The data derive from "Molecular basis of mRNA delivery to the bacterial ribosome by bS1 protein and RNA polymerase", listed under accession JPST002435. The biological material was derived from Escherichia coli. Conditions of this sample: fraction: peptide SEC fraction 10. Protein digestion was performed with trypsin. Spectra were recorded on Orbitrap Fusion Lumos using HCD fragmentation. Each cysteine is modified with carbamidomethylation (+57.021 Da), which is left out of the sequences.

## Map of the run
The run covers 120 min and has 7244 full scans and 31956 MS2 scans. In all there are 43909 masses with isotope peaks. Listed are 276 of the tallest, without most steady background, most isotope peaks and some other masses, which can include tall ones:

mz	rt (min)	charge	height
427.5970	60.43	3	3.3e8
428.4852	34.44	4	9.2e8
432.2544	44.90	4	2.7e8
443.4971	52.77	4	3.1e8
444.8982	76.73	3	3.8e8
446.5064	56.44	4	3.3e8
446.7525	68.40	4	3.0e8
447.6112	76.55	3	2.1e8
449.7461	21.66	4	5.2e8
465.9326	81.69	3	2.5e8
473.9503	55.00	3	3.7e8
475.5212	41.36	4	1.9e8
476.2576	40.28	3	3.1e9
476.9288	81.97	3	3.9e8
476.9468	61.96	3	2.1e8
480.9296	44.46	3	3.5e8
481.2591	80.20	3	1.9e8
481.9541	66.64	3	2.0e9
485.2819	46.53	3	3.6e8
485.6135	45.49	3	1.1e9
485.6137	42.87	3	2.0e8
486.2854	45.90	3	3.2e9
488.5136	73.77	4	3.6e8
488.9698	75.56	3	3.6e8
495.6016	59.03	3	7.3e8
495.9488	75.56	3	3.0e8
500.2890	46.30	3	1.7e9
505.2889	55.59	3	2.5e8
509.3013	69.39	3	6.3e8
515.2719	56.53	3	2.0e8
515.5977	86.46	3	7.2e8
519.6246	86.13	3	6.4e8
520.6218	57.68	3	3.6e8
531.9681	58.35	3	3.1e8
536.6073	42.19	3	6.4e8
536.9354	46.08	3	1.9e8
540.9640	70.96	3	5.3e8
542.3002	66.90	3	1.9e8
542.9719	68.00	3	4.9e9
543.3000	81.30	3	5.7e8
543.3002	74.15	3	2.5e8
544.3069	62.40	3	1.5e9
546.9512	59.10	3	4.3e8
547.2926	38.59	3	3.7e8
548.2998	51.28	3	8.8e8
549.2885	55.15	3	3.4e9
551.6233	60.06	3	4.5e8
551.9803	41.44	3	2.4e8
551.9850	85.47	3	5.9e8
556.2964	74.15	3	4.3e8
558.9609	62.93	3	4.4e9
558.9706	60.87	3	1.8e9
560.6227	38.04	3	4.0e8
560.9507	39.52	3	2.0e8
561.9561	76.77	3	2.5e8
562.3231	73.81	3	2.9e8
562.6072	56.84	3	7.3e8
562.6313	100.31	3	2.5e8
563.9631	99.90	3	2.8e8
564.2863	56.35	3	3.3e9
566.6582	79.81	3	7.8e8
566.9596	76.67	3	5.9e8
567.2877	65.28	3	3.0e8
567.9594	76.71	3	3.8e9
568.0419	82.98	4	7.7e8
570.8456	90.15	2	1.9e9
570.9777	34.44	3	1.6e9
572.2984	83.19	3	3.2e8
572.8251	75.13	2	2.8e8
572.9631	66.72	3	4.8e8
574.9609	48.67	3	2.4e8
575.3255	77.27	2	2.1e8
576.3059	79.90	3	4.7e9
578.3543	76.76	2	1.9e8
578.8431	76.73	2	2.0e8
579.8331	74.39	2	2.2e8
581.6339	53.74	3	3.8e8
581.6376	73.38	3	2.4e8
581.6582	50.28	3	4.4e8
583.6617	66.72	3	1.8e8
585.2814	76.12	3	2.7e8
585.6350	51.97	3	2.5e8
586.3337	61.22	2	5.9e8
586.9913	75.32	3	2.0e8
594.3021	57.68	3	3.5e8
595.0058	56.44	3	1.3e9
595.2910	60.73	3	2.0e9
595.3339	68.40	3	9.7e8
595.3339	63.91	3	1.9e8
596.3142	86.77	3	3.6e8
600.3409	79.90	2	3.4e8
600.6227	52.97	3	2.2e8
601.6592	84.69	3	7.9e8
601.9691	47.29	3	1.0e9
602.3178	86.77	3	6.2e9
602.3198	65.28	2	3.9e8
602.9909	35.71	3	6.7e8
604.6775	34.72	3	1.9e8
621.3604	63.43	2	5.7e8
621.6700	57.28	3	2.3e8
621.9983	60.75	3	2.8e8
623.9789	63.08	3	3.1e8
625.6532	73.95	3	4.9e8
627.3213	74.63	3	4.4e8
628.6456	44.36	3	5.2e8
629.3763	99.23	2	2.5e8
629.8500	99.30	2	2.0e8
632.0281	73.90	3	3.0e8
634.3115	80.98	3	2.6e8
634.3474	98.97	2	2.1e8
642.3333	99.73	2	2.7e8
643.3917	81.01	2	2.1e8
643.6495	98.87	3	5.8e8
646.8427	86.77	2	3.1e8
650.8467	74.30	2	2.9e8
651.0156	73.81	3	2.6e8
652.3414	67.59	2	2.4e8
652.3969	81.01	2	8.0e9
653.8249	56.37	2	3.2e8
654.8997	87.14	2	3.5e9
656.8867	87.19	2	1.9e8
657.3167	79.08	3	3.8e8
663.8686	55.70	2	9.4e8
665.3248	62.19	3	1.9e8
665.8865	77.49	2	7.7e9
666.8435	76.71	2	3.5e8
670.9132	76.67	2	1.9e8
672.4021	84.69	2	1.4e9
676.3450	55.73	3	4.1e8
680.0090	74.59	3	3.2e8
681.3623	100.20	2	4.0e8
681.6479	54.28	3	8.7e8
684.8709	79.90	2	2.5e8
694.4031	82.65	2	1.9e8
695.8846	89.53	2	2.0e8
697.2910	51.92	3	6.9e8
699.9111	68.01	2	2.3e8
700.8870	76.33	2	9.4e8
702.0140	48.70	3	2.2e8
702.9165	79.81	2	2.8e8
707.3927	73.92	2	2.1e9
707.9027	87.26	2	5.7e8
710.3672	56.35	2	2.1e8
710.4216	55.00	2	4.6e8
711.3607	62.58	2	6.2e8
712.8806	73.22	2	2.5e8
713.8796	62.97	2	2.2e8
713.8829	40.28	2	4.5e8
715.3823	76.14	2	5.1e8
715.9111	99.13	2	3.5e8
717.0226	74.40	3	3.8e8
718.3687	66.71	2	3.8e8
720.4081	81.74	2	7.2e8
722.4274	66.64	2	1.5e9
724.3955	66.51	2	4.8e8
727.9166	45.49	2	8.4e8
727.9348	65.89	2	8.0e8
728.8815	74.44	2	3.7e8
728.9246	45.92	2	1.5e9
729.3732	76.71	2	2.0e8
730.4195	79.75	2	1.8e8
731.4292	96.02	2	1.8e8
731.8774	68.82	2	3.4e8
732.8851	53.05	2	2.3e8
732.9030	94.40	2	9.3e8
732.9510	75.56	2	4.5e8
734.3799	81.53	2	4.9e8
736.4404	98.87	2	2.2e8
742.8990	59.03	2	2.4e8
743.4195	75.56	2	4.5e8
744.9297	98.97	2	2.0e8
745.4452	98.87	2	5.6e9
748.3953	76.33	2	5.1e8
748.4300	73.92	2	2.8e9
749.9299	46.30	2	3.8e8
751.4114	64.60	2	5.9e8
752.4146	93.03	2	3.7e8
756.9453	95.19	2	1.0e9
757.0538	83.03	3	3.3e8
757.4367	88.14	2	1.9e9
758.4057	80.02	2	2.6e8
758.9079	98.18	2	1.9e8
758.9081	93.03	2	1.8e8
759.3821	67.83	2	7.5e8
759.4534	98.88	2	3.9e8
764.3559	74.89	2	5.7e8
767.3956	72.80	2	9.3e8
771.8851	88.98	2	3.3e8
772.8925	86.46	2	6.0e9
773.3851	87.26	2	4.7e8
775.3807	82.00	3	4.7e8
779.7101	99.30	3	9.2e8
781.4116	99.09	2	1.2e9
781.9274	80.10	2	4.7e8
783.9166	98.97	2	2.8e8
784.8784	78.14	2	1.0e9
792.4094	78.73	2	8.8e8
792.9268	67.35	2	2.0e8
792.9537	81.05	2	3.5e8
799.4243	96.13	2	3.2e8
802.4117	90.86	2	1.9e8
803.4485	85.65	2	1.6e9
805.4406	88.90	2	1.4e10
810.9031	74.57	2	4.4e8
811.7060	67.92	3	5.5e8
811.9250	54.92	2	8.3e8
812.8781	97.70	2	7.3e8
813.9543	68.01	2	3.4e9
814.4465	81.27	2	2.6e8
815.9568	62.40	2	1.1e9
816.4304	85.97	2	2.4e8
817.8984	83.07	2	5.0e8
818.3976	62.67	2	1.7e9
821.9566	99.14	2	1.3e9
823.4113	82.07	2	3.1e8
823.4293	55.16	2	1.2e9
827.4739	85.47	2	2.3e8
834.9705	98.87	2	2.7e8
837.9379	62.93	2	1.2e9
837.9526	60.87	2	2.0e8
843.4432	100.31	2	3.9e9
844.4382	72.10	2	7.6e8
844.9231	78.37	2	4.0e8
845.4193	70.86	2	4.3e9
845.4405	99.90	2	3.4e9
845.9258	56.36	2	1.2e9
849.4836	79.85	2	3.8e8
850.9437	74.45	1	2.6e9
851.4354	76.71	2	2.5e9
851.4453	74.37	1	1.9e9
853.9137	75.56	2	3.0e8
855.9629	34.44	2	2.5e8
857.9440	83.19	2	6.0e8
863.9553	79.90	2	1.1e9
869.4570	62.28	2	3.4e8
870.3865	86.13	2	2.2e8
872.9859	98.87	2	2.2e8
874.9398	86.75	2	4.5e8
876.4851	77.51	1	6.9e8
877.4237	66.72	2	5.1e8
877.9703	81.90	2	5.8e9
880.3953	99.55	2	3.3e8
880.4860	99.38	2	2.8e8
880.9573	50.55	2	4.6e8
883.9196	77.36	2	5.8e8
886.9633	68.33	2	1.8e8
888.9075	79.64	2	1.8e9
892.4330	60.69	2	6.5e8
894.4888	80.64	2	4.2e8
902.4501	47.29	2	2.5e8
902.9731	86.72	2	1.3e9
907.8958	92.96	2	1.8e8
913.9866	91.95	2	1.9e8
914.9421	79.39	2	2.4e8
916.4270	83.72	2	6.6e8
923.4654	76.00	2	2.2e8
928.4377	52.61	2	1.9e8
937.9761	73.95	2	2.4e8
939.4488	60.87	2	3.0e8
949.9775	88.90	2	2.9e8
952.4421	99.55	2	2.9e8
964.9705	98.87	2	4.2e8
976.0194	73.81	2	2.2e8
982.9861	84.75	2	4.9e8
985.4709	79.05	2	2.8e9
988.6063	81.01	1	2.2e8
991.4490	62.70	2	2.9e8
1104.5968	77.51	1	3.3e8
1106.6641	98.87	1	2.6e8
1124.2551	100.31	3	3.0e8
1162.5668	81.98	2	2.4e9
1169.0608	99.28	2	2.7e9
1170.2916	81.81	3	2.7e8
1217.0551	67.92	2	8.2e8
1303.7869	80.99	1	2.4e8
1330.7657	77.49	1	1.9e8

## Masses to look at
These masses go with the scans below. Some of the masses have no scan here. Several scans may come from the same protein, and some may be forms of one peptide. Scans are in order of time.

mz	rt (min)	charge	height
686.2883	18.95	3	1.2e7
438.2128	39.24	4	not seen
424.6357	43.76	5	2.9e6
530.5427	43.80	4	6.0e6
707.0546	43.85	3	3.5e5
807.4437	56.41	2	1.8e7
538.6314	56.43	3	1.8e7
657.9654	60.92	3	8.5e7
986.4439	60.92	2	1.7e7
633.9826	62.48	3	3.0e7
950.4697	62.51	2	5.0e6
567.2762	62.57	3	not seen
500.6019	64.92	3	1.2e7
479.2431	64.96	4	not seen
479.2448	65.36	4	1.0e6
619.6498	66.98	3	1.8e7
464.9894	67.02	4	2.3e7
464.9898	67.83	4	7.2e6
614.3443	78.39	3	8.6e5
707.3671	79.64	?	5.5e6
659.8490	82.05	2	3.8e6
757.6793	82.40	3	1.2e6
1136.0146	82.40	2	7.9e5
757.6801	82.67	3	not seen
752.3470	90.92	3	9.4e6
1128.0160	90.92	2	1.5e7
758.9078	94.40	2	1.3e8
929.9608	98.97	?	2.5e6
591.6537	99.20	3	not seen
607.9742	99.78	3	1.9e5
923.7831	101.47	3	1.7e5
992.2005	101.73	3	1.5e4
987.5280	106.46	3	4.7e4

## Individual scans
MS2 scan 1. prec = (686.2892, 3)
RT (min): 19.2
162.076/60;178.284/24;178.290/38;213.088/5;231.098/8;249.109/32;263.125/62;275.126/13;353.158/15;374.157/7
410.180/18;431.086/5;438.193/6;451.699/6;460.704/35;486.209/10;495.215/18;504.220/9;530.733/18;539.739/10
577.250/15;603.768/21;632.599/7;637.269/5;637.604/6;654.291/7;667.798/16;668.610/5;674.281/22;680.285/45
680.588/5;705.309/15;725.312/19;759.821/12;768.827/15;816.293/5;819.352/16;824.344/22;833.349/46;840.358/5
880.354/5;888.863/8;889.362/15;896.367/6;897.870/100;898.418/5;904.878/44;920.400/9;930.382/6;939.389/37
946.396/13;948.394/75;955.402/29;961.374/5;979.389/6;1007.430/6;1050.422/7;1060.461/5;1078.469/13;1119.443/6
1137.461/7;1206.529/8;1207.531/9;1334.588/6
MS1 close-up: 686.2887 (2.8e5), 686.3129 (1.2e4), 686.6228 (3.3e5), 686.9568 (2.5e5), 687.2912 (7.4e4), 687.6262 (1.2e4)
Putative IDs: unidentified

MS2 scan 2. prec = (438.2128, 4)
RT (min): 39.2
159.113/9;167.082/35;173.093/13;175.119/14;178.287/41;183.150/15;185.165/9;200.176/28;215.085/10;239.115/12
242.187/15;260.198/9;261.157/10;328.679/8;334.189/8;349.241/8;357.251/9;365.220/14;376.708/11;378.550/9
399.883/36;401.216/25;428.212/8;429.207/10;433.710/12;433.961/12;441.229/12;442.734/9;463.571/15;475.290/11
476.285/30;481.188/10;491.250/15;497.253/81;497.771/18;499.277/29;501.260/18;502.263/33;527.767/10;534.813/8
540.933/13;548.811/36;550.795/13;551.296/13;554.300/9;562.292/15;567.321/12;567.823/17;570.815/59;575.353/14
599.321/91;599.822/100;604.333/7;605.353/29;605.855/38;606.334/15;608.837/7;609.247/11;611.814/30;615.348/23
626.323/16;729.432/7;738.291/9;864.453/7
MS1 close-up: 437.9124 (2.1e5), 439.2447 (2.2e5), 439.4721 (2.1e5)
Putative IDs: {"EMTHAGELEHLTPER": "99%"}
Assigned peaks:
175.119  y1
401.216  y3
502.263  y4
615.348  y5
376.708  y6^2
441.229  y7^2
497.771  y8^2
562.292  y9^2
626.323  y11^2
463.571  y12^3
497.253  y13^3
540.933  y14^3
481.188  b4-H2O
609.247  b6-H2O
738.291  b7-H2O
433.710  precursor-H2O^4
433.961  precursor-H2O^4 M+1

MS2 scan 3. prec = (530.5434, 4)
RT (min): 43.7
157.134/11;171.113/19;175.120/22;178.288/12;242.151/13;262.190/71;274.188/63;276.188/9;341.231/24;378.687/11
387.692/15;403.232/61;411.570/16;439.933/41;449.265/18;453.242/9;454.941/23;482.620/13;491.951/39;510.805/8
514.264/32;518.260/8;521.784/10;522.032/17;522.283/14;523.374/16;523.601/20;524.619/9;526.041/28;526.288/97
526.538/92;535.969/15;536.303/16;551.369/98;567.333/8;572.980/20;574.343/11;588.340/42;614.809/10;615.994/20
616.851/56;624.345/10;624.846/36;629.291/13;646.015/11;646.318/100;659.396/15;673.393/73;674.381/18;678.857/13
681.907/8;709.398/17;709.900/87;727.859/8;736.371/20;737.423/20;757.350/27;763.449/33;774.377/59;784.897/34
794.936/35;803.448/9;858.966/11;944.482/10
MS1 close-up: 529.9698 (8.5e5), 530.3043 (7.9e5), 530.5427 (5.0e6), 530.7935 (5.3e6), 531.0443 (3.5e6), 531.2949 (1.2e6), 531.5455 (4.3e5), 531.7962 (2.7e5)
Putative IDs: {"ALRPLPDKFHGLQDQEVR": "99%"}
Assigned peaks:
175.120  y1
274.188  y2
403.232  y3
646.318  y5
774.377  y6
387.692  y6^2
944.482  y8
614.809  y10^2
678.857  y11^2
736.371  y12^2
784.897  y13^2
523.601  y13^3
341.231  b3
551.369  b5
276.188  b5^2
763.449  b7
588.340  b10^2
616.851  b11^2
411.570  b11^3
673.393  b12^2
449.265  b12^3
737.423  b13^2
491.951  b13^3
794.936  b14^2
858.966  b15^2
572.980  b15^3
615.994  b16^3
514.264  y4-NH3
629.291  y5-NH3
757.350  y6-NH3
378.687  y6-H2O^2
727.859  y12-NH3^2
510.805  b9-H2O^2
157.134  a2
523.374  a5
526.041  precursor-H2O^4
526.288  precursor-NH3^4
171.113  int. GL
242.151  int. LQ
526.538  precursor-NH3^4 M+1

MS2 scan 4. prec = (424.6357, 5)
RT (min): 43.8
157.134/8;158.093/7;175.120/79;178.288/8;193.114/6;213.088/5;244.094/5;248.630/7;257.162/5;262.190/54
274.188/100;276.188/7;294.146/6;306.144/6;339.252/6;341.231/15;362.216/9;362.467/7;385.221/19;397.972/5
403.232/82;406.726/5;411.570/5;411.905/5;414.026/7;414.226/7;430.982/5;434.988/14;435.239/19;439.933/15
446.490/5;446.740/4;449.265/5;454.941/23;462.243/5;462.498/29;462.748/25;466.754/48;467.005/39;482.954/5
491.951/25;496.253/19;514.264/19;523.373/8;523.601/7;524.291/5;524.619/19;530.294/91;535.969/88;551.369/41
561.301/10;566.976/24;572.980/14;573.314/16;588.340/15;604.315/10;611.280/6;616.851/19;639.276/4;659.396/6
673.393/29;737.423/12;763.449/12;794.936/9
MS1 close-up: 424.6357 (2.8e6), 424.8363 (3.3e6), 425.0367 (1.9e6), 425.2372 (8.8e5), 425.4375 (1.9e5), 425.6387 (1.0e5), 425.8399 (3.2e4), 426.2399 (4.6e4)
Same neutral mass as scan 3, at another charge and at about the same time. Recurring here: that scan's b13^2, b13^3, b14^2, b15^3, y1, y2, y3 and y13^3.
Putative IDs: {"ALRPLPDKFHGLQDQEVR": "99%"}
Assigned peaks:
175.120  y1
274.188  y2
403.232  y3
523.601  y13^3
561.301  y14^3
341.231  b3
551.369  b5
276.188  b5^2
763.449  b7
588.340  b10^2
616.851  b11^2
411.570  b11^3
673.393  b12^2
449.265  b12^3
737.423  b13^2
491.951  b13^3
794.936  b14^2
530.294  b14^3
572.980  b15^3
158.093  y1-NH3
257.162  y2-NH3
385.221  y3-H2O
193.114  y3-H2O^2
514.264  y4-NH3
157.134  a2
523.373  a5
213.088  int. PD
244.094  int. QD
411.905  b11^3 M+1
573.314  b15^3 M+1

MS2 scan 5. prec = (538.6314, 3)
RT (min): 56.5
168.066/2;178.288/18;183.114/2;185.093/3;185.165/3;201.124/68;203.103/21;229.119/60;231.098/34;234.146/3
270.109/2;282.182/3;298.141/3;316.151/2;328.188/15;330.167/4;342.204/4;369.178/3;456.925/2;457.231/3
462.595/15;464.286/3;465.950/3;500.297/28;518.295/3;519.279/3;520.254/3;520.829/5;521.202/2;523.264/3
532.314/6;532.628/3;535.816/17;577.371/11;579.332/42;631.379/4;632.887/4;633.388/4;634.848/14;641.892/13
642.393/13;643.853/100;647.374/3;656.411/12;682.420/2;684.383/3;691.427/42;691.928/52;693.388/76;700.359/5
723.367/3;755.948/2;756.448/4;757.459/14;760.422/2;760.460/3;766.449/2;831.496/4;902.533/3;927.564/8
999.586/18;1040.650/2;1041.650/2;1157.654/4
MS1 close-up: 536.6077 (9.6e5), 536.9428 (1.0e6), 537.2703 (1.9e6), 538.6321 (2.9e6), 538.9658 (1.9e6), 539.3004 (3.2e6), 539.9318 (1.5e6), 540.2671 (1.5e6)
Putative IDs: {"DLVESAPAALKEGVSK": "99%"}
Assigned peaks:
234.146  y2
519.279  y5
647.374  y6
760.460  y7
831.496  y8
902.533  y9
999.586  y10
500.297  y10^2
535.816  y11^2
1157.654  y12
579.332  y12^2
643.853  y13^2
693.388  y14^2
462.595  y14^3
229.119  b2
328.188  b3
457.231  b4
634.848  y13-H2O^2
684.383  y14-H2O^2
201.124  a2
532.628  precursor-H2O^3
298.141  int. VES-H2O
316.151  int. VES
342.204  int. LVE

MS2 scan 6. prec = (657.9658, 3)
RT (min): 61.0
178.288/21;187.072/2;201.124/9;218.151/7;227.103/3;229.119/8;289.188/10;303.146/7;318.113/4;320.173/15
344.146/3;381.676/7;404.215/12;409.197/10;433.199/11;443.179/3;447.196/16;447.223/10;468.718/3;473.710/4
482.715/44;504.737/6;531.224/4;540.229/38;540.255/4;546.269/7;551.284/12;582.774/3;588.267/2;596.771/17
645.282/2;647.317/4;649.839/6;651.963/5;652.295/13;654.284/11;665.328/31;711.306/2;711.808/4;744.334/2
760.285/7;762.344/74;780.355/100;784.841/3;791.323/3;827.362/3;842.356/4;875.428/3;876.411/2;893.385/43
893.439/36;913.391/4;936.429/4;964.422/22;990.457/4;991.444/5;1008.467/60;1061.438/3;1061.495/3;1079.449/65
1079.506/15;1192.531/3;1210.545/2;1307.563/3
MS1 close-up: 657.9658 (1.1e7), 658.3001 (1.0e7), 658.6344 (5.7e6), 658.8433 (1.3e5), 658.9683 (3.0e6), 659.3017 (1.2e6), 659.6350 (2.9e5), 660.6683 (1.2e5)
Putative IDs: {"YRPETDMADLDNFDAAK": "99%"}
Assigned peaks:
218.151  y2
289.188  y3
404.215  y4
551.284  y5
665.328  y6
780.355  y7
893.439  y8
447.223  y8^2
1008.467  y9
504.737  y9^2
1079.506  y10
540.255  y10^2
1210.545  y11
320.173  b2
546.269  b4
647.317  b5
762.344  b6
381.676  b6^2
893.385  b7
447.196  b7^2
964.422  b8
482.715  b8^2
1079.449  b9
540.229  b9^2
1192.531  b10
596.771  b10^2
1307.563  b11
654.284  b11^2
711.306  b12^2
784.841  b13^2
842.356  b14^2
913.391  b16^2
201.124  y2-NH3
875.428  y8-H2O
876.411  y8-NH3
990.457  y9-H2O
991.444  y9-NH3
1061.495  y10-H2O
303.146  b2-NH3
744.334  b6-H2O
473.710  b8-H2O^2
1061.438  b9-H2O
531.224  b9-H2O^2
645.282  b11-H2O^2
936.429  a8
651.963  precursor-H2O^3
652.295  precursor-NH3^3
187.072  int. AD
227.103  int. PE
229.119  int. DL
318.113  int. DMA
344.146  int. DLD
443.179  int. PETD

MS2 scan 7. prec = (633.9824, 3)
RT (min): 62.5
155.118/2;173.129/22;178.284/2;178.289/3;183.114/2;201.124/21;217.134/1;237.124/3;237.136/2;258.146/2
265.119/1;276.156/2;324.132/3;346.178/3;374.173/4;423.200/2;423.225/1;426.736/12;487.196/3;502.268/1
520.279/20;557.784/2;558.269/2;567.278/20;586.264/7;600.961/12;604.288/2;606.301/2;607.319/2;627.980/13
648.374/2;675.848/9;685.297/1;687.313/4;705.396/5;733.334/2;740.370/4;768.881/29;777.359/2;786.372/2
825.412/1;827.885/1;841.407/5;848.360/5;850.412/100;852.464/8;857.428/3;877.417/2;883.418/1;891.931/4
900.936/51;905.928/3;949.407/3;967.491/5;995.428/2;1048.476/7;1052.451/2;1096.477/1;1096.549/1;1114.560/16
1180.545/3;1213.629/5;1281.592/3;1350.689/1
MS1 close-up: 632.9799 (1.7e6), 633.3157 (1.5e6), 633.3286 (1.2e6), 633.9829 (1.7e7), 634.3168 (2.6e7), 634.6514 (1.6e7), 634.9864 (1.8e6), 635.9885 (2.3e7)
Putative IDs: {"VTYGEHVFDFGKPFEK": "99%"}
Assigned peaks:
276.156  y2
423.225  y3
520.279  y4
648.374  y5
705.396  y6
852.464  y7
426.736  y7^2
967.491  y8
1114.560  y9
557.784  y9^2
1213.629  y10
607.319  y10^2
1350.689  y11
675.848  y11^2
740.370  y12^2
768.881  y13^2
850.412  y14^2
567.278  y14^3
900.936  y15^2
600.961  y15^3
201.124  b2
687.313  b6
1048.476  b9
877.417  b15^2
258.146  y2-H2O
502.268  y4-H2O
1096.549  y9-H2O
841.407  y14-H2O^2
891.931  y15-H2O^2
183.114  b2-H2O
346.178  b3-H2O
173.129  a2
627.980  precursor-H2O^3
237.124  int. TY-CO
237.136  int. HV
265.119  int. TY
324.132  int. GEH
374.173  int. PFE
423.200  int. GEHV
487.196  int. YGEH

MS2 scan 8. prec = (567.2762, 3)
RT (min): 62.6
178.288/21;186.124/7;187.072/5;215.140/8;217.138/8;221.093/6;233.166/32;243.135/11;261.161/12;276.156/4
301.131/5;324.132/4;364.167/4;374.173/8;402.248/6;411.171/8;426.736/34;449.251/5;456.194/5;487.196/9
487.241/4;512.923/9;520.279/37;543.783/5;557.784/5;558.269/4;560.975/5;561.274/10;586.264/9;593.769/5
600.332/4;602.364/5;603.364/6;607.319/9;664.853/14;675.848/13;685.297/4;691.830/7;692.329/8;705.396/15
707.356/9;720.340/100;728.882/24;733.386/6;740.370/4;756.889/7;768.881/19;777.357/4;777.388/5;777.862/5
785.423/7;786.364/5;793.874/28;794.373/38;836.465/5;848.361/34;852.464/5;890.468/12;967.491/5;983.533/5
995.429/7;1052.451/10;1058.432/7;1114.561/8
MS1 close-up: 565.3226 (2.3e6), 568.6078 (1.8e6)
Compared with scan 7, the neutral mass is about 200.12 Da lighter. Shared peaks include that scan's y7^2, y8, y9, y9^2, y10^2, y11^2, y12^2 and y13^2. Moved by the same mass, divided by the ion's charge: that scan's b6 to 487.196 (b4 here), b9 to 848.361 (b7 here), b15^2 to 777.357 (b13^2 here).
Putative IDs: {"YGEHVFDFGKPFEK": "99%"}
Assigned peaks:
276.156  y2
520.279  y4
705.396  y6
852.464  y7
426.736  y7^2
967.491  y8
1114.561  y9
557.784  y9^2
607.319  y10^2
675.848  y11^2
740.370  y12^2
768.881  y13^2
512.923  y13^3
221.093  b2
487.196  b4
586.264  b5
848.361  b7
995.429  b8
1052.451  b9
777.357  b13^2
558.269  a5
561.274  precursor-H2O^3
324.132  int. GEH
374.173  int. PFE
777.862  b13^2 M+1

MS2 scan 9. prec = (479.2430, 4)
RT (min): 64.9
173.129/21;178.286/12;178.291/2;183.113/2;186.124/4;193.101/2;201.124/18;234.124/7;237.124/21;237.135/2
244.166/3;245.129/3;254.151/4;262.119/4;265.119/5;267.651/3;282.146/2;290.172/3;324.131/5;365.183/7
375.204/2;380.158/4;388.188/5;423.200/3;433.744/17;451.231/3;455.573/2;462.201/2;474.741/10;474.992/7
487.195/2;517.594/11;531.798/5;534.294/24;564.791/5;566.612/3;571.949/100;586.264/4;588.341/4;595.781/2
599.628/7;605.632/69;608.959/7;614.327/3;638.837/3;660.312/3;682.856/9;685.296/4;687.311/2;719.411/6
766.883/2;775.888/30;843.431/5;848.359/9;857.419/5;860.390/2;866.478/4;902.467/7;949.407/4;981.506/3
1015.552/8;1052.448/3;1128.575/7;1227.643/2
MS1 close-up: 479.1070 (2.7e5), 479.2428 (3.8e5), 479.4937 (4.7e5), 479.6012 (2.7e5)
Against scan 7, the neutral mass is about 14.02 Da heavier. The peaks in common include scan 7's b2 and b6. Moved by the same mass, divided by the ion's charge: that scan's y2 to 290.172, y4 to 534.294, y6 to 719.411, y7 to 866.478, y7^2 to 433.744.
Putative IDs: {"VTYGEHVFDFGKPFE[Methyl]K": "85%"}
Assigned peaks:
290.172  y2
534.294  y4
267.651  y4^2
719.411  y6
866.478  y7
433.744  y7^2
981.506  y8
1128.575  y9
564.791  y9^2
1227.643  y10
614.327  y10^2
682.856  y11^2
455.573  y11^3
775.888  y13^2
517.594  y13^3
857.419  y14^2
571.949  y14^3
605.632  y15^3
201.124  b2
687.311  b6
766.883  y13-H2O^2
183.113  b2-H2O
173.129  a2
474.741  precursor-H2O^4
186.124  int. GK
237.124  int. TY-CO
237.135  int. HV
245.129  int. PF
265.119  int. TY
324.131  int. GEH
388.188  int. PFE[Methyl]
423.200  int. GEHV
487.195  int. YGEH
474.992  precursor-H2O^4 M+1

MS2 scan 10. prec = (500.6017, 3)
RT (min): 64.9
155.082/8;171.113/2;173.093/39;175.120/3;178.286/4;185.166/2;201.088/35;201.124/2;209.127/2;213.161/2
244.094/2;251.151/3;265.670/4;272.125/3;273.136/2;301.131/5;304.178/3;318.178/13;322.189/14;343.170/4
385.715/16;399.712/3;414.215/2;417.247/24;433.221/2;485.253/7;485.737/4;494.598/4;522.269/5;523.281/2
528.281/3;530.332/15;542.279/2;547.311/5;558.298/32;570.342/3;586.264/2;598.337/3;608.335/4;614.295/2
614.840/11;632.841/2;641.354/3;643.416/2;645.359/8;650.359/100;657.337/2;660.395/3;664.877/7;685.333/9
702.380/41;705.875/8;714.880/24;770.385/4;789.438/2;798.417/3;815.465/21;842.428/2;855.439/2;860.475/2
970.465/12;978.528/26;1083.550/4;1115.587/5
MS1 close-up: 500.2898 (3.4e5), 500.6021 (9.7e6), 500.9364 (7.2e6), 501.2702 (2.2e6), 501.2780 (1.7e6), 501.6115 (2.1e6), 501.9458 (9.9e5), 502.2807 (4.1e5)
Putative IDs: unknown

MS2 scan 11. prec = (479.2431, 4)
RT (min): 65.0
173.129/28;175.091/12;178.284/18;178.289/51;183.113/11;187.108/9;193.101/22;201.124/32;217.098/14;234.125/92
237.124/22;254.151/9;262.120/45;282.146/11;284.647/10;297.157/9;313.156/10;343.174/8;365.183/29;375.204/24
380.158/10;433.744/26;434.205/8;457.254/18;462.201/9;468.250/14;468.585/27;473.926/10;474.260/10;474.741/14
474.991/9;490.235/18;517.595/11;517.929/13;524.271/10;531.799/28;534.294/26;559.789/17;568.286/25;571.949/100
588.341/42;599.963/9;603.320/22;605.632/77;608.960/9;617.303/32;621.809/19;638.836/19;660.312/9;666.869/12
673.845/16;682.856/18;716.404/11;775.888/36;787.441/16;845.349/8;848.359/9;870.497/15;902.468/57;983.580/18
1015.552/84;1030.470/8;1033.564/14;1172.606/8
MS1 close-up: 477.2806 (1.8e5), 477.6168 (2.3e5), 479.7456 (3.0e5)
Putative IDs: {"VTYGEHVFDFGKPFE[Methyl]K": "35%"}
Assigned peaks:
534.294  y4
433.744  y7^2
682.856  y11^2
775.888  y13^2
517.595  y13^3
571.949  y14^3
605.632  y15^3
201.124  b2
673.845  y11-H2O^2
183.113  b2-H2O
1030.470  b9-H2O
173.129  a2
474.741  precursor-H2O^4
474.991  precursor-NH3^4
517.929  y13^3 M+1

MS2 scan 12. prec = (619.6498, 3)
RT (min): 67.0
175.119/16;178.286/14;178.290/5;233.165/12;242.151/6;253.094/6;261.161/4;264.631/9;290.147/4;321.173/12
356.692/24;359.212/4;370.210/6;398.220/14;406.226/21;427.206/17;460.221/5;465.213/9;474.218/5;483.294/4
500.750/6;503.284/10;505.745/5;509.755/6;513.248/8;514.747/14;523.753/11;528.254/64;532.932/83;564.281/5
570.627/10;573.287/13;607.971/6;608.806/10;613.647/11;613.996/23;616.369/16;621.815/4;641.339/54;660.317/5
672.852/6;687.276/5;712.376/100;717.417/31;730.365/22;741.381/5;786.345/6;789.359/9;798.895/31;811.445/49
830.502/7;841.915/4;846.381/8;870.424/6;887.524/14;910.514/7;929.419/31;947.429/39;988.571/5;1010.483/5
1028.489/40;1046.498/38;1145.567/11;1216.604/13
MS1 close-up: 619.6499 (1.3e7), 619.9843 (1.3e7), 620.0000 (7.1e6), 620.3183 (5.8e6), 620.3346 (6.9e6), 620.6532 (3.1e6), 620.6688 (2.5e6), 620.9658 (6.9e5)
Putative IDs: {"FLHDFEGTVVAITHDR": "99%"}
Assigned peaks:
175.119  y1
290.147  y2
427.206  y3
528.254  y4
264.631  y4^2
641.339  y5
321.173  y5^2
712.376  y6
356.692  y6^2
811.445  y7
406.226  y7^2
910.514  y8
672.852  y12^2
730.365  y13^2
798.895  y14^2
532.932  y14^3
570.627  y15^3
261.161  b2
398.220  b3
513.248  b4
660.317  b5
789.359  b6
846.381  b7
947.429  b8
474.218  b8^2
1046.498  b9
523.753  b9^2
1145.567  b10
573.287  b10^2
1216.604  b11
608.806  b11^2
841.915  b15^2
929.419  b8-H2O
465.213  b8-H2O^2
1028.489  b9-H2O
514.747  b9-H2O^2
564.281  b10-H2O^2
233.165  a2
613.647  precursor-H2O^3
253.094  int. HD
Likely interfering peptide: LQQIEEETGLTIEQVK (3+, m/z 620.00): b2 242.151, b3 370.210, b4 483.294, y4 503.284, y5 616.369, y6 717.417, b6 741.381, y7 830.502, b7 870.424, y8 887.524, y9 988.571

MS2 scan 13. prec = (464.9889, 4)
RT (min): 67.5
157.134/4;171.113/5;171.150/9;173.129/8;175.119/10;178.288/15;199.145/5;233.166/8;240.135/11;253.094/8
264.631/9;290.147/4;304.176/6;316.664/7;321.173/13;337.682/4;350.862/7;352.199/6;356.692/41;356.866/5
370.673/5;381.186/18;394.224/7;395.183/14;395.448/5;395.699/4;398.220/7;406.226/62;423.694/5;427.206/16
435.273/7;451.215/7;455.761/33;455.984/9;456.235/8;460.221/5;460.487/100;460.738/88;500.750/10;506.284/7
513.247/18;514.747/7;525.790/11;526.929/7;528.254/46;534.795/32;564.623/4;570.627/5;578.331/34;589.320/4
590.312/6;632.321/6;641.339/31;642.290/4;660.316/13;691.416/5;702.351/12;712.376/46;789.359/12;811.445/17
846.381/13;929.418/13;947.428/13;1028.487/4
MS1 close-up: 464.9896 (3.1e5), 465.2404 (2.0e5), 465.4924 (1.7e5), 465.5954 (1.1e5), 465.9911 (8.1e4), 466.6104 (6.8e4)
Same neutral mass as scan 12, at another charge and at about the same time. The peaks in common include scan 12's y4^2, y5, y5^2, y6, y6^2, y7, y7^2 and y15^3.
Putative IDs: {"FLHDFEGTVVAITHDR": "99%"}
Assigned peaks:
175.119  y1
290.147  y2
427.206  y3
528.254  y4
264.631  y4^2
641.339  y5
321.173  y5^2
712.376  y6
356.692  y6^2
811.445  y7
406.226  y7^2
455.761  y8^2
304.176  y8^3
506.284  y9^2
534.795  y10^2
356.866  y10^3
570.627  y15^3
398.220  b3
513.247  b4
660.316  b5
789.359  b6
395.183  b6^2
846.381  b7
423.694  b7^2
947.428  b8
525.790  y10-H2O^2
590.312  y11-H2O^2
929.418  b8-H2O
1028.487  b9-H2O
514.747  b9-H2O^2
233.166  a2
632.321  a5
460.487  precursor-H2O^4
460.738  precursor-NH3^4
171.113  int. VA
171.150  int. VV-CO
199.145  int. VV
253.094  int. HD
352.199  int. ITH

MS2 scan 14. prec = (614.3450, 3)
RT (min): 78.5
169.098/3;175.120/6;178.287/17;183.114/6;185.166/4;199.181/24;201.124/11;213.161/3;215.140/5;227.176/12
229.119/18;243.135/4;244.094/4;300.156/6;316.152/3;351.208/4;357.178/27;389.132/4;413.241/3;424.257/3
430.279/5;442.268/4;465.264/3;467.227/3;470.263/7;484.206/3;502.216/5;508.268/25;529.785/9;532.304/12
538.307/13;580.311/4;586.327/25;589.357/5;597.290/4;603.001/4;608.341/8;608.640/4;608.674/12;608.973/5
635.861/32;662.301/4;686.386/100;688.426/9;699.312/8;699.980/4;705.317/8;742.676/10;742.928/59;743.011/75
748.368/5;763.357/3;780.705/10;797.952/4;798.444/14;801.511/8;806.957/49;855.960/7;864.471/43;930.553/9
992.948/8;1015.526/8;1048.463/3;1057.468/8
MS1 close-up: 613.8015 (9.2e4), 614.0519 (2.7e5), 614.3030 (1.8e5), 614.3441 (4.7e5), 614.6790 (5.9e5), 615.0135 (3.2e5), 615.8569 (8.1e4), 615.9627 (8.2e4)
Putative IDs: {"LDQLTVIELDRDLAAR": "99%"}
Assigned peaks:
175.120  y1
430.279  y4
351.208  y6^2
465.264  y8^2
529.785  y9^2
586.327  y10^2
635.861  y11^2
686.386  y12^2
742.928  y13^2
806.957  y14^2
538.307  y14^3
864.471  y15^2
229.119  b2
357.178  b3
470.263  b4
798.444  b14^2
797.952  y14-H2O^2
855.960  y15-NH3^2
201.124  a2
442.268  a4
608.341  precursor-H2O^3
608.674  precursor-NH3^3
185.166  int. VI-CO
213.161  int. VI
215.140  int. LT
243.135  int. IE
244.094  int. DQ
300.156  int. DLA

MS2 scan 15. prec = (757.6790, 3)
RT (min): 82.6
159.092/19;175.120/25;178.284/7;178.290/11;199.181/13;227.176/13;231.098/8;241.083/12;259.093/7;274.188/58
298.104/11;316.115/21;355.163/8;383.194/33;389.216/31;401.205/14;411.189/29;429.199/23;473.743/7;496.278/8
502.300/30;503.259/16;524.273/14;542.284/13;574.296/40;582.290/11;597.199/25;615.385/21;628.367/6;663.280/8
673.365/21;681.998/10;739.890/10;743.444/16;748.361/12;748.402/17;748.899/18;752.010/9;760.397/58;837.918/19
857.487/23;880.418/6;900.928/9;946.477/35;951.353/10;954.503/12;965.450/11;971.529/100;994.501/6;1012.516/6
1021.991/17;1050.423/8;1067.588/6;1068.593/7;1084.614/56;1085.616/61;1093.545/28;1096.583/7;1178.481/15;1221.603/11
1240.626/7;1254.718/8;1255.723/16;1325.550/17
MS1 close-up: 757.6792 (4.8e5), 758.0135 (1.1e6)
Putative IDs: {"NDYGM[Oxidation]PEQVQFWSVADNVR": "95%"}
Assigned peaks:
175.120  y1
274.188  y2
503.259  y4
574.296  y5
673.365  y6
760.397  y7
946.477  y8
473.743  y8^2
1093.545  y9
1221.603  y10
837.918  y14^2
597.199  b5
951.353  b8
1050.423  b9
1178.481  b10
1325.550  b11
752.010  precursor-NH3^3
355.163  int. PEQ
582.290  int. PEQVQ
159.092  immonium W

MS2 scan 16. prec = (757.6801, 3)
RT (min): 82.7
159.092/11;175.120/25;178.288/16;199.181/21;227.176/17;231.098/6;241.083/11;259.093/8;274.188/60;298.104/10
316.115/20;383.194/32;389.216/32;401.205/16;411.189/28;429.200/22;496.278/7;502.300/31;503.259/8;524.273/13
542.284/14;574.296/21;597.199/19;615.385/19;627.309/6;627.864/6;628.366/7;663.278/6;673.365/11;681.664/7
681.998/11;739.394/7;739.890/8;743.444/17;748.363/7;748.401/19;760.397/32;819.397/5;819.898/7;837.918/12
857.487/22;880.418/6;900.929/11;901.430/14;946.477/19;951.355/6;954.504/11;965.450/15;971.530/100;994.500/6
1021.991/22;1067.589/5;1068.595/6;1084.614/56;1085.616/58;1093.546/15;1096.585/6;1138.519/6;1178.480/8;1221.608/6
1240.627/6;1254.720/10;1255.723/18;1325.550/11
The same precursor as scan 15 and at about the same time. The peaks in common include scan 15's y4, y5, y6, y7, y8, y9, y10 and y14^2.
Putative IDs: {"NDYGM[Oxidation]PEQVQFWSVADNVR": "95%"}
Assigned peaks:
175.120  y1
274.188  y2
503.259  y4
574.296  y5
673.365  y6
760.397  y7
946.477  y8
1093.546  y9
1221.608  y10
837.918  y14^2
597.199  b5
951.355  b8
1178.480  b10
1325.550  b11
159.092  immonium W

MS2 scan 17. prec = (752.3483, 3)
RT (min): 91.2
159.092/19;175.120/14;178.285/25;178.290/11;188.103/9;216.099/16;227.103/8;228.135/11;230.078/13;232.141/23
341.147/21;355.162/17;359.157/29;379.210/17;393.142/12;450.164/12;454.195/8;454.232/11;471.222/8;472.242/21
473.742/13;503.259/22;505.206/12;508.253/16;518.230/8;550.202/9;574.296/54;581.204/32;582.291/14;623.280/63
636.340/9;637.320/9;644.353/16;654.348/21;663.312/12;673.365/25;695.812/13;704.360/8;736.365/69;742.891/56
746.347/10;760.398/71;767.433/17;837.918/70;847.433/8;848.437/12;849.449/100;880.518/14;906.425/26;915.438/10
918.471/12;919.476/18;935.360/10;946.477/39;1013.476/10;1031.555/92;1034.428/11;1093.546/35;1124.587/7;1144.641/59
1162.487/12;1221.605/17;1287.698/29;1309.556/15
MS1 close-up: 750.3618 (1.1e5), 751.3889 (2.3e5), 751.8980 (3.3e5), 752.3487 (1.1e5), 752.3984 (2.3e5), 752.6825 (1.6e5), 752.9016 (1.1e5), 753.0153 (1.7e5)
Compared with scan 15, this peptide measures about 15.99 Da lighter. Recurring here: scan 15's y5, y6, y7, y8, y8^2, y9, y10 and y14^2. Shifted by that mass: scan 15's b5 to 581.204, b8 to 935.360, b9 to 1034.428, b10 to 1162.487, b11 to 1309.556.
Putative IDs: {"NDYGMPEQVQFWSVADNVR": "99%"}
Assigned peaks:
175.120  y1
503.259  y4
574.296  y5
673.365  y6
760.398  y7
946.477  y8
473.742  y8^2
1093.546  y9
1221.605  y10
837.918  y14^2
1013.476  y17^2
230.078  b2
393.142  b3
450.164  b4
581.204  b5
935.360  b8
1034.428  b9
1162.487  b10
1309.556  b11
746.347  precursor-H2O^3
355.162  int. PEQ
454.232  int. PEQV
582.291  int. PEQVQ
159.092  immonium W

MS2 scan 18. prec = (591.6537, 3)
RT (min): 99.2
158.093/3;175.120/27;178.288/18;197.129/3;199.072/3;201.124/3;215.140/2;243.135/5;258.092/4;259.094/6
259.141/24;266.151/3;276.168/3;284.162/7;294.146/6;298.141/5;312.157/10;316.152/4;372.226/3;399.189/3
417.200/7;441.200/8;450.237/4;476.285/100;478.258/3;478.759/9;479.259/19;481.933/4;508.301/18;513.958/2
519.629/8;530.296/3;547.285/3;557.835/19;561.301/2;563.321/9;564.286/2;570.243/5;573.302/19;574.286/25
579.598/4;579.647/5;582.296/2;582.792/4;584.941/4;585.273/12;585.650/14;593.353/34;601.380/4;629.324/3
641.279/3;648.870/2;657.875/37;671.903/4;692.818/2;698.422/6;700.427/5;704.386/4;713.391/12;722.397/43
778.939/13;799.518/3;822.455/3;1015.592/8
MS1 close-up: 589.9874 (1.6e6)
Putative IDs: {"ESIEEAVSEVVNALKR": "99%"}
Assigned peaks:
175.120  y1
601.380  y5
799.518  y7
1015.592  y9
508.301  y9^2
557.835  y10^2
593.353  y11^2
657.875  y12^2
722.397  y13^2
481.933  y13^3
778.939  y14^2
519.629  y14^3
822.455  y15^2
158.093  y1-NH3
648.870  y12-H2O^2
713.391  y13-H2O^2
199.072  b2-H2O
312.157  b3-H2O
441.200  b4-H2O
570.243  b5-H2O
641.279  b6-H2O
585.650  precursor-H2O^3
201.124  int. SI
215.140  int. IE-CO
243.135  int. IE
259.094  int. EE
298.141  int. VSE-H2O
316.152  int. VSE

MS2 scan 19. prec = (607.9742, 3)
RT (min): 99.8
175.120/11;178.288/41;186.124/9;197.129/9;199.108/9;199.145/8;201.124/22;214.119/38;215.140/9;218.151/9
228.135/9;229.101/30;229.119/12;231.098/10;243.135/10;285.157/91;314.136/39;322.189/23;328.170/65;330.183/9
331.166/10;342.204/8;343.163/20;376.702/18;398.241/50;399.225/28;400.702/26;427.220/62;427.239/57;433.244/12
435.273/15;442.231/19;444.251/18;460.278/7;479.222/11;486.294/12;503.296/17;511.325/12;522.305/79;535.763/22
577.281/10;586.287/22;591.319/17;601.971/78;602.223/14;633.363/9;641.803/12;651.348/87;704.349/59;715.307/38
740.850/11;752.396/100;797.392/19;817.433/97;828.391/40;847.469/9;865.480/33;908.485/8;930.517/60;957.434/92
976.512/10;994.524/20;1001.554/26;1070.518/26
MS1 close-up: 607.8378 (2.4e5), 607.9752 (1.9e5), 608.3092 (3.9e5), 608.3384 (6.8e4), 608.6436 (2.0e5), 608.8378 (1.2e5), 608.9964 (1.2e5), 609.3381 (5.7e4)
Putative IDs: {"ADYHDLIELTESLFR": "99%"}
Assigned peaks:
175.120  y1
322.189  y2
435.273  y3
522.305  y4
651.348  y5
752.396  y6
376.702  y6^2
865.480  y7
433.244  y7^2
994.524  y8
602.223  b5
715.307  b6
828.391  b7
957.434  b8
479.222  b8^2
1070.518  b9
535.763  b9^2
586.287  b10^2
847.469  y7-H2O
976.512  y8-H2O
577.281  b10-H2O^2
641.803  b11-H2O^2
601.971  precursor-H2O^3
197.129  int. LT-H2O
201.124  int. SL
215.140  int. LT
229.119  int. DL
231.098  int. TE
243.135  int. IE
342.204  int. DLI

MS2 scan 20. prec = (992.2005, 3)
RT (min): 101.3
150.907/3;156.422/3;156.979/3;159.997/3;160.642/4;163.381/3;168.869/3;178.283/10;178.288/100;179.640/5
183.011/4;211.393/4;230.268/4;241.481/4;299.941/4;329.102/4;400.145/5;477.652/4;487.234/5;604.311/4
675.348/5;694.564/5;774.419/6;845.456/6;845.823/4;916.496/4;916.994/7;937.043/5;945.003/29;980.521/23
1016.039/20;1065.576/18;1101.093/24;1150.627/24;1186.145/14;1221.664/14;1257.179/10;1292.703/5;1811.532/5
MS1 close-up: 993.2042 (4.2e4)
Putative IDs: {"FGVSAAAAVAVAAGPVEAAEE[Methyl]KTEFDVILK": "10%", "FGVSAAAAVAVAAGPVEAAEEKTE[Methyl]FDVILK": "10%", "FGVSAAAAVAVAAGPVEAAEEKTEFD[Methyl]VILK": "5%"}
Localization is not certain.
Assigned peaks (best match):
916.496  y16^2
945.003  y17^2
980.521  y18^2
1016.039  y19^2
1065.576  y20^2
1101.093  y21^2
1150.627  y22^2
1186.145  y23^2
1221.664  y24^2
1257.179  y25^2
1292.703  y26^2
604.311  b7
675.348  b8
774.419  b9
845.456  b10
916.994  y16^2 M+1

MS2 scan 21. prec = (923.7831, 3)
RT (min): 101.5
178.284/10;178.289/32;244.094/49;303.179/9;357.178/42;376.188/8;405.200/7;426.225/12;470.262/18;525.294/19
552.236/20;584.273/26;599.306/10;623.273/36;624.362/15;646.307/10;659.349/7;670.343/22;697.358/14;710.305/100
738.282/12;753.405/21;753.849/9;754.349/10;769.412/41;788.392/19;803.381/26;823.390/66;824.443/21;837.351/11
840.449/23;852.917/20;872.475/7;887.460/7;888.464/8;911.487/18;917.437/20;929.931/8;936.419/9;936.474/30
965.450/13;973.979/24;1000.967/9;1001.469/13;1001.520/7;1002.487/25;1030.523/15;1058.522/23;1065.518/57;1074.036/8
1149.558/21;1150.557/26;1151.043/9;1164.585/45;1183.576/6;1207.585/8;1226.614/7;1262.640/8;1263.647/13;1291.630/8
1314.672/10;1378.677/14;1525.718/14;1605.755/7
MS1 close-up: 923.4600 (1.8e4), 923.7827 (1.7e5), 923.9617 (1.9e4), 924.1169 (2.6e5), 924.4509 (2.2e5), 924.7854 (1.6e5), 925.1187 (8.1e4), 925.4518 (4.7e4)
Putative IDs: {"DQIIEAVAAM[Dioxidation]SVMDVVELISAM[Oxidation]EEK": "70%", "DQIIEAVAAMSVM[Dioxidation]DVVELISAM[Oxidation]EEK": "20%"}
Localization is not certain.
Assigned peaks (best match):
405.200  y3
552.236  y4
623.273  y5
710.305  y6
823.390  y7
936.474  y8
1065.518  y9
1164.585  y10
1263.647  y11
1378.677  y12
929.931  y16^2
965.450  y17^2
1000.967  y18^2
244.094  b2
357.178  b3
470.262  b4
599.306  b5
670.343  b6
769.412  b7
840.449  b8
911.487  b9
1605.755  b15
646.307  y6-CH4SO
872.475  y8-CH4SO
1001.520  y9-CH4SO
1001.469  y18^2 M+1

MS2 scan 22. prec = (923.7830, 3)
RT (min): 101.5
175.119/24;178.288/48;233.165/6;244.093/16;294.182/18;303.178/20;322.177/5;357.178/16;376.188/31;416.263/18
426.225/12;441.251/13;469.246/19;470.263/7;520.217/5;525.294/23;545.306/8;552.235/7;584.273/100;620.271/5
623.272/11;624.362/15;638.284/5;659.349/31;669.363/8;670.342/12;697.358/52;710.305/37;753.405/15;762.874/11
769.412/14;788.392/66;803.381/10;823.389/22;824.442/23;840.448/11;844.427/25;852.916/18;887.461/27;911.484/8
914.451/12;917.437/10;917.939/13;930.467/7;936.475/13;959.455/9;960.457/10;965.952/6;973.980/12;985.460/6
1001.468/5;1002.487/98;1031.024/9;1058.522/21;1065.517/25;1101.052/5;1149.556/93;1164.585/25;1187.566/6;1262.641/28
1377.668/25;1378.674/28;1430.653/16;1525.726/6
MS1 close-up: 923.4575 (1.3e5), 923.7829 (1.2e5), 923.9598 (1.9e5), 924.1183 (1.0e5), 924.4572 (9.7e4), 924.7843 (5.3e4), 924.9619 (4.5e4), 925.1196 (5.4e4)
Putative IDs: {"DQIIEAVAAMSVM[Dioxidation]DVVELISAM[Oxidation]EEK": "50%", "DQIIEAVAAM[Dioxidation]SVMDVVELISAM[Oxidation]EEK": "40%"}
Localization is not certain.
Assigned peaks (best match):
552.235  y4
623.272  y5
710.305  y6
823.389  y7
936.475  y8
1065.517  y9
1164.585  y10
1378.674  y12
244.093  b2
357.178  b3
470.263  b4
670.342  b6
769.412  b7
840.448  b8
911.484  b9

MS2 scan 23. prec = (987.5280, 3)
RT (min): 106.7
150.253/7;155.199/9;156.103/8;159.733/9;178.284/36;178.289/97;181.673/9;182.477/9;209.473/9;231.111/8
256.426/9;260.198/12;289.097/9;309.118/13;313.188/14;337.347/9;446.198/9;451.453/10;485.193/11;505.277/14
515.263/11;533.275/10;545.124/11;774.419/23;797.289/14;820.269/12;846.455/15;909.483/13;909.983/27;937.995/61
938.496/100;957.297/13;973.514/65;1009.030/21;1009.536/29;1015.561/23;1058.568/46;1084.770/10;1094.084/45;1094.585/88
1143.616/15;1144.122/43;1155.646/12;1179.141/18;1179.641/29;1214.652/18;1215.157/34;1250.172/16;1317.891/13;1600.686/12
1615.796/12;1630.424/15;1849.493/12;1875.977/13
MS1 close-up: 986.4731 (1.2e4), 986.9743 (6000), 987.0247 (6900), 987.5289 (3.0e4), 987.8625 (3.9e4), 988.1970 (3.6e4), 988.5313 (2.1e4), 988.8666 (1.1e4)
Putative IDs: {"FGVSAAAAVAVAAGPVEAAEEKTEFDVILK": "90%"}
Assigned peaks:
260.198  y2
909.483  y16^2
937.995  y17^2
973.514  y18^2
1009.030  y19^2
1058.568  y20^2
1094.084  y21^2
1179.141  y23^2
1214.652  y24^2
1250.172  y25^2
533.275  b6
774.419  b9
1015.561  b12
1143.616  b14
846.455  y7-NH3
515.263  b6-H2O
505.277  a6
313.188  int. AAAV
909.983  y16^2 M+1
938.496  y17^2 M+1
1009.536  y19^2 M+1
1094.585  y21^2 M+1
1179.641  y23^2 M+1
1215.157  y24^2 M+1

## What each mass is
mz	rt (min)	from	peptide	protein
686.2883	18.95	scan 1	unassigned	-
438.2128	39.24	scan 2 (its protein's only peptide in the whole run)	EMTHAGELEHLTPER	cca (rests on one peptide)
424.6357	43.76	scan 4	ALRPLPDKFHGLQDQEVR	lysU
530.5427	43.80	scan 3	ALRPLPDKFHGLQDQEVR	lysU
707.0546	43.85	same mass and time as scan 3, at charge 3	ALRPLPDKFHGLQDQEVR	lysU
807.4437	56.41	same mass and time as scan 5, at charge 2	DLVESAPAALKEGVSK	rplL
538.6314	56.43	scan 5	DLVESAPAALKEGVSK	rplL
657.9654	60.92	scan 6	YRPETDMADLDNFDAAK	lysU
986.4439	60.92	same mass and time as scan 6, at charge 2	YRPETDMADLDNFDAAK	lysU
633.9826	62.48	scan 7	VTYGEHVFDFGKPFEK	lysU
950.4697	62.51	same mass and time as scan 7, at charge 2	VTYGEHVFDFGKPFEK	lysU
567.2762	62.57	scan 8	YGEHVFDFGKPFEK	lysU
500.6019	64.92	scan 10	unassigned	-
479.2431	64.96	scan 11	VTYGEHVFDFGKPFE[Methyl]K (only a guess)	lysU, if the peptide is right
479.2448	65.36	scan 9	VTYGEHVFDFGKPFE[Methyl]K	lysU
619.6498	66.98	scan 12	FLHDFEGTVVAITHDR	ettA
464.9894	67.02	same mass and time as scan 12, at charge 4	FLHDFEGTVVAITHDR	ettA
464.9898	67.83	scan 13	FLHDFEGTVVAITHDR	ettA
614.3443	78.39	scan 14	LDQLTVIELDRDLAAR	rsmA
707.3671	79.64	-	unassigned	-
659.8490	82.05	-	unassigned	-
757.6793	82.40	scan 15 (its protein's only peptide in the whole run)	NDYGM[Oxidation]PEQVQFWSVADNVR	usg (rests on one peptide)
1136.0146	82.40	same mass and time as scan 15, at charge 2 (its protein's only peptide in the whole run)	NDYGM[Oxidation]PEQVQFWSVADNVR	usg (rests on one peptide)
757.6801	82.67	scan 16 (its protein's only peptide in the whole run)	NDYGM[Oxidation]PEQVQFWSVADNVR	usg (rests on one peptide)
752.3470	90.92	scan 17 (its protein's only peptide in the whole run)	NDYGMPEQVQFWSVADNVR	usg (rests on one peptide)
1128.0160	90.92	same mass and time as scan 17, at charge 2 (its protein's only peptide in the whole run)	NDYGMPEQVQFWSVADNVR	usg (rests on one peptide)
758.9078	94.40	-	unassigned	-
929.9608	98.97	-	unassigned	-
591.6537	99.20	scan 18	ESIEEAVSEVVNALKR	ettA
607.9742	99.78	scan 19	ADYHDLIELTESLFR	lysU
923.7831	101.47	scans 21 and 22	DQIIEAVAAM[Dioxidation]SVMDVVELISAM[Oxidation]EEK (site uncertain)	rplL
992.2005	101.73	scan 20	FGVSAAAAVAVAAGPVEAAEE[Methyl]KTEFDVILK (only a guess)	rplL, if the peptide is right
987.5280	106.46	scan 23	FGVSAAAAVAVAAGPVEAAEEKTEFDVILK	rplL

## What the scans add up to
- Scans 3, 4, 6, 7, 8, 9 and 19: 5 peptides of Lysine--tRNA ligase, heat inducible (lysU, P0A8N6). These scans cover residues 149-166, 285-299, 311-326 and 336-352 of its 505 residues. Scan 11 may belong here too.
- Scans 5, 21, 22 and 23: 3 peptides of Large ribosomal subunit protein bL12 (rplL, P0A7K4). These scans cover residues 6-60 and 86-101 of its 121 residues. Scan 20 may belong here too.
- Scans 12, 13 and 18: 2 peptides of Energy-dependent translational throttle protein EttA (ettA, P0A9W4). These scans cover residues 88-103 and 204-219 of its 555 residues.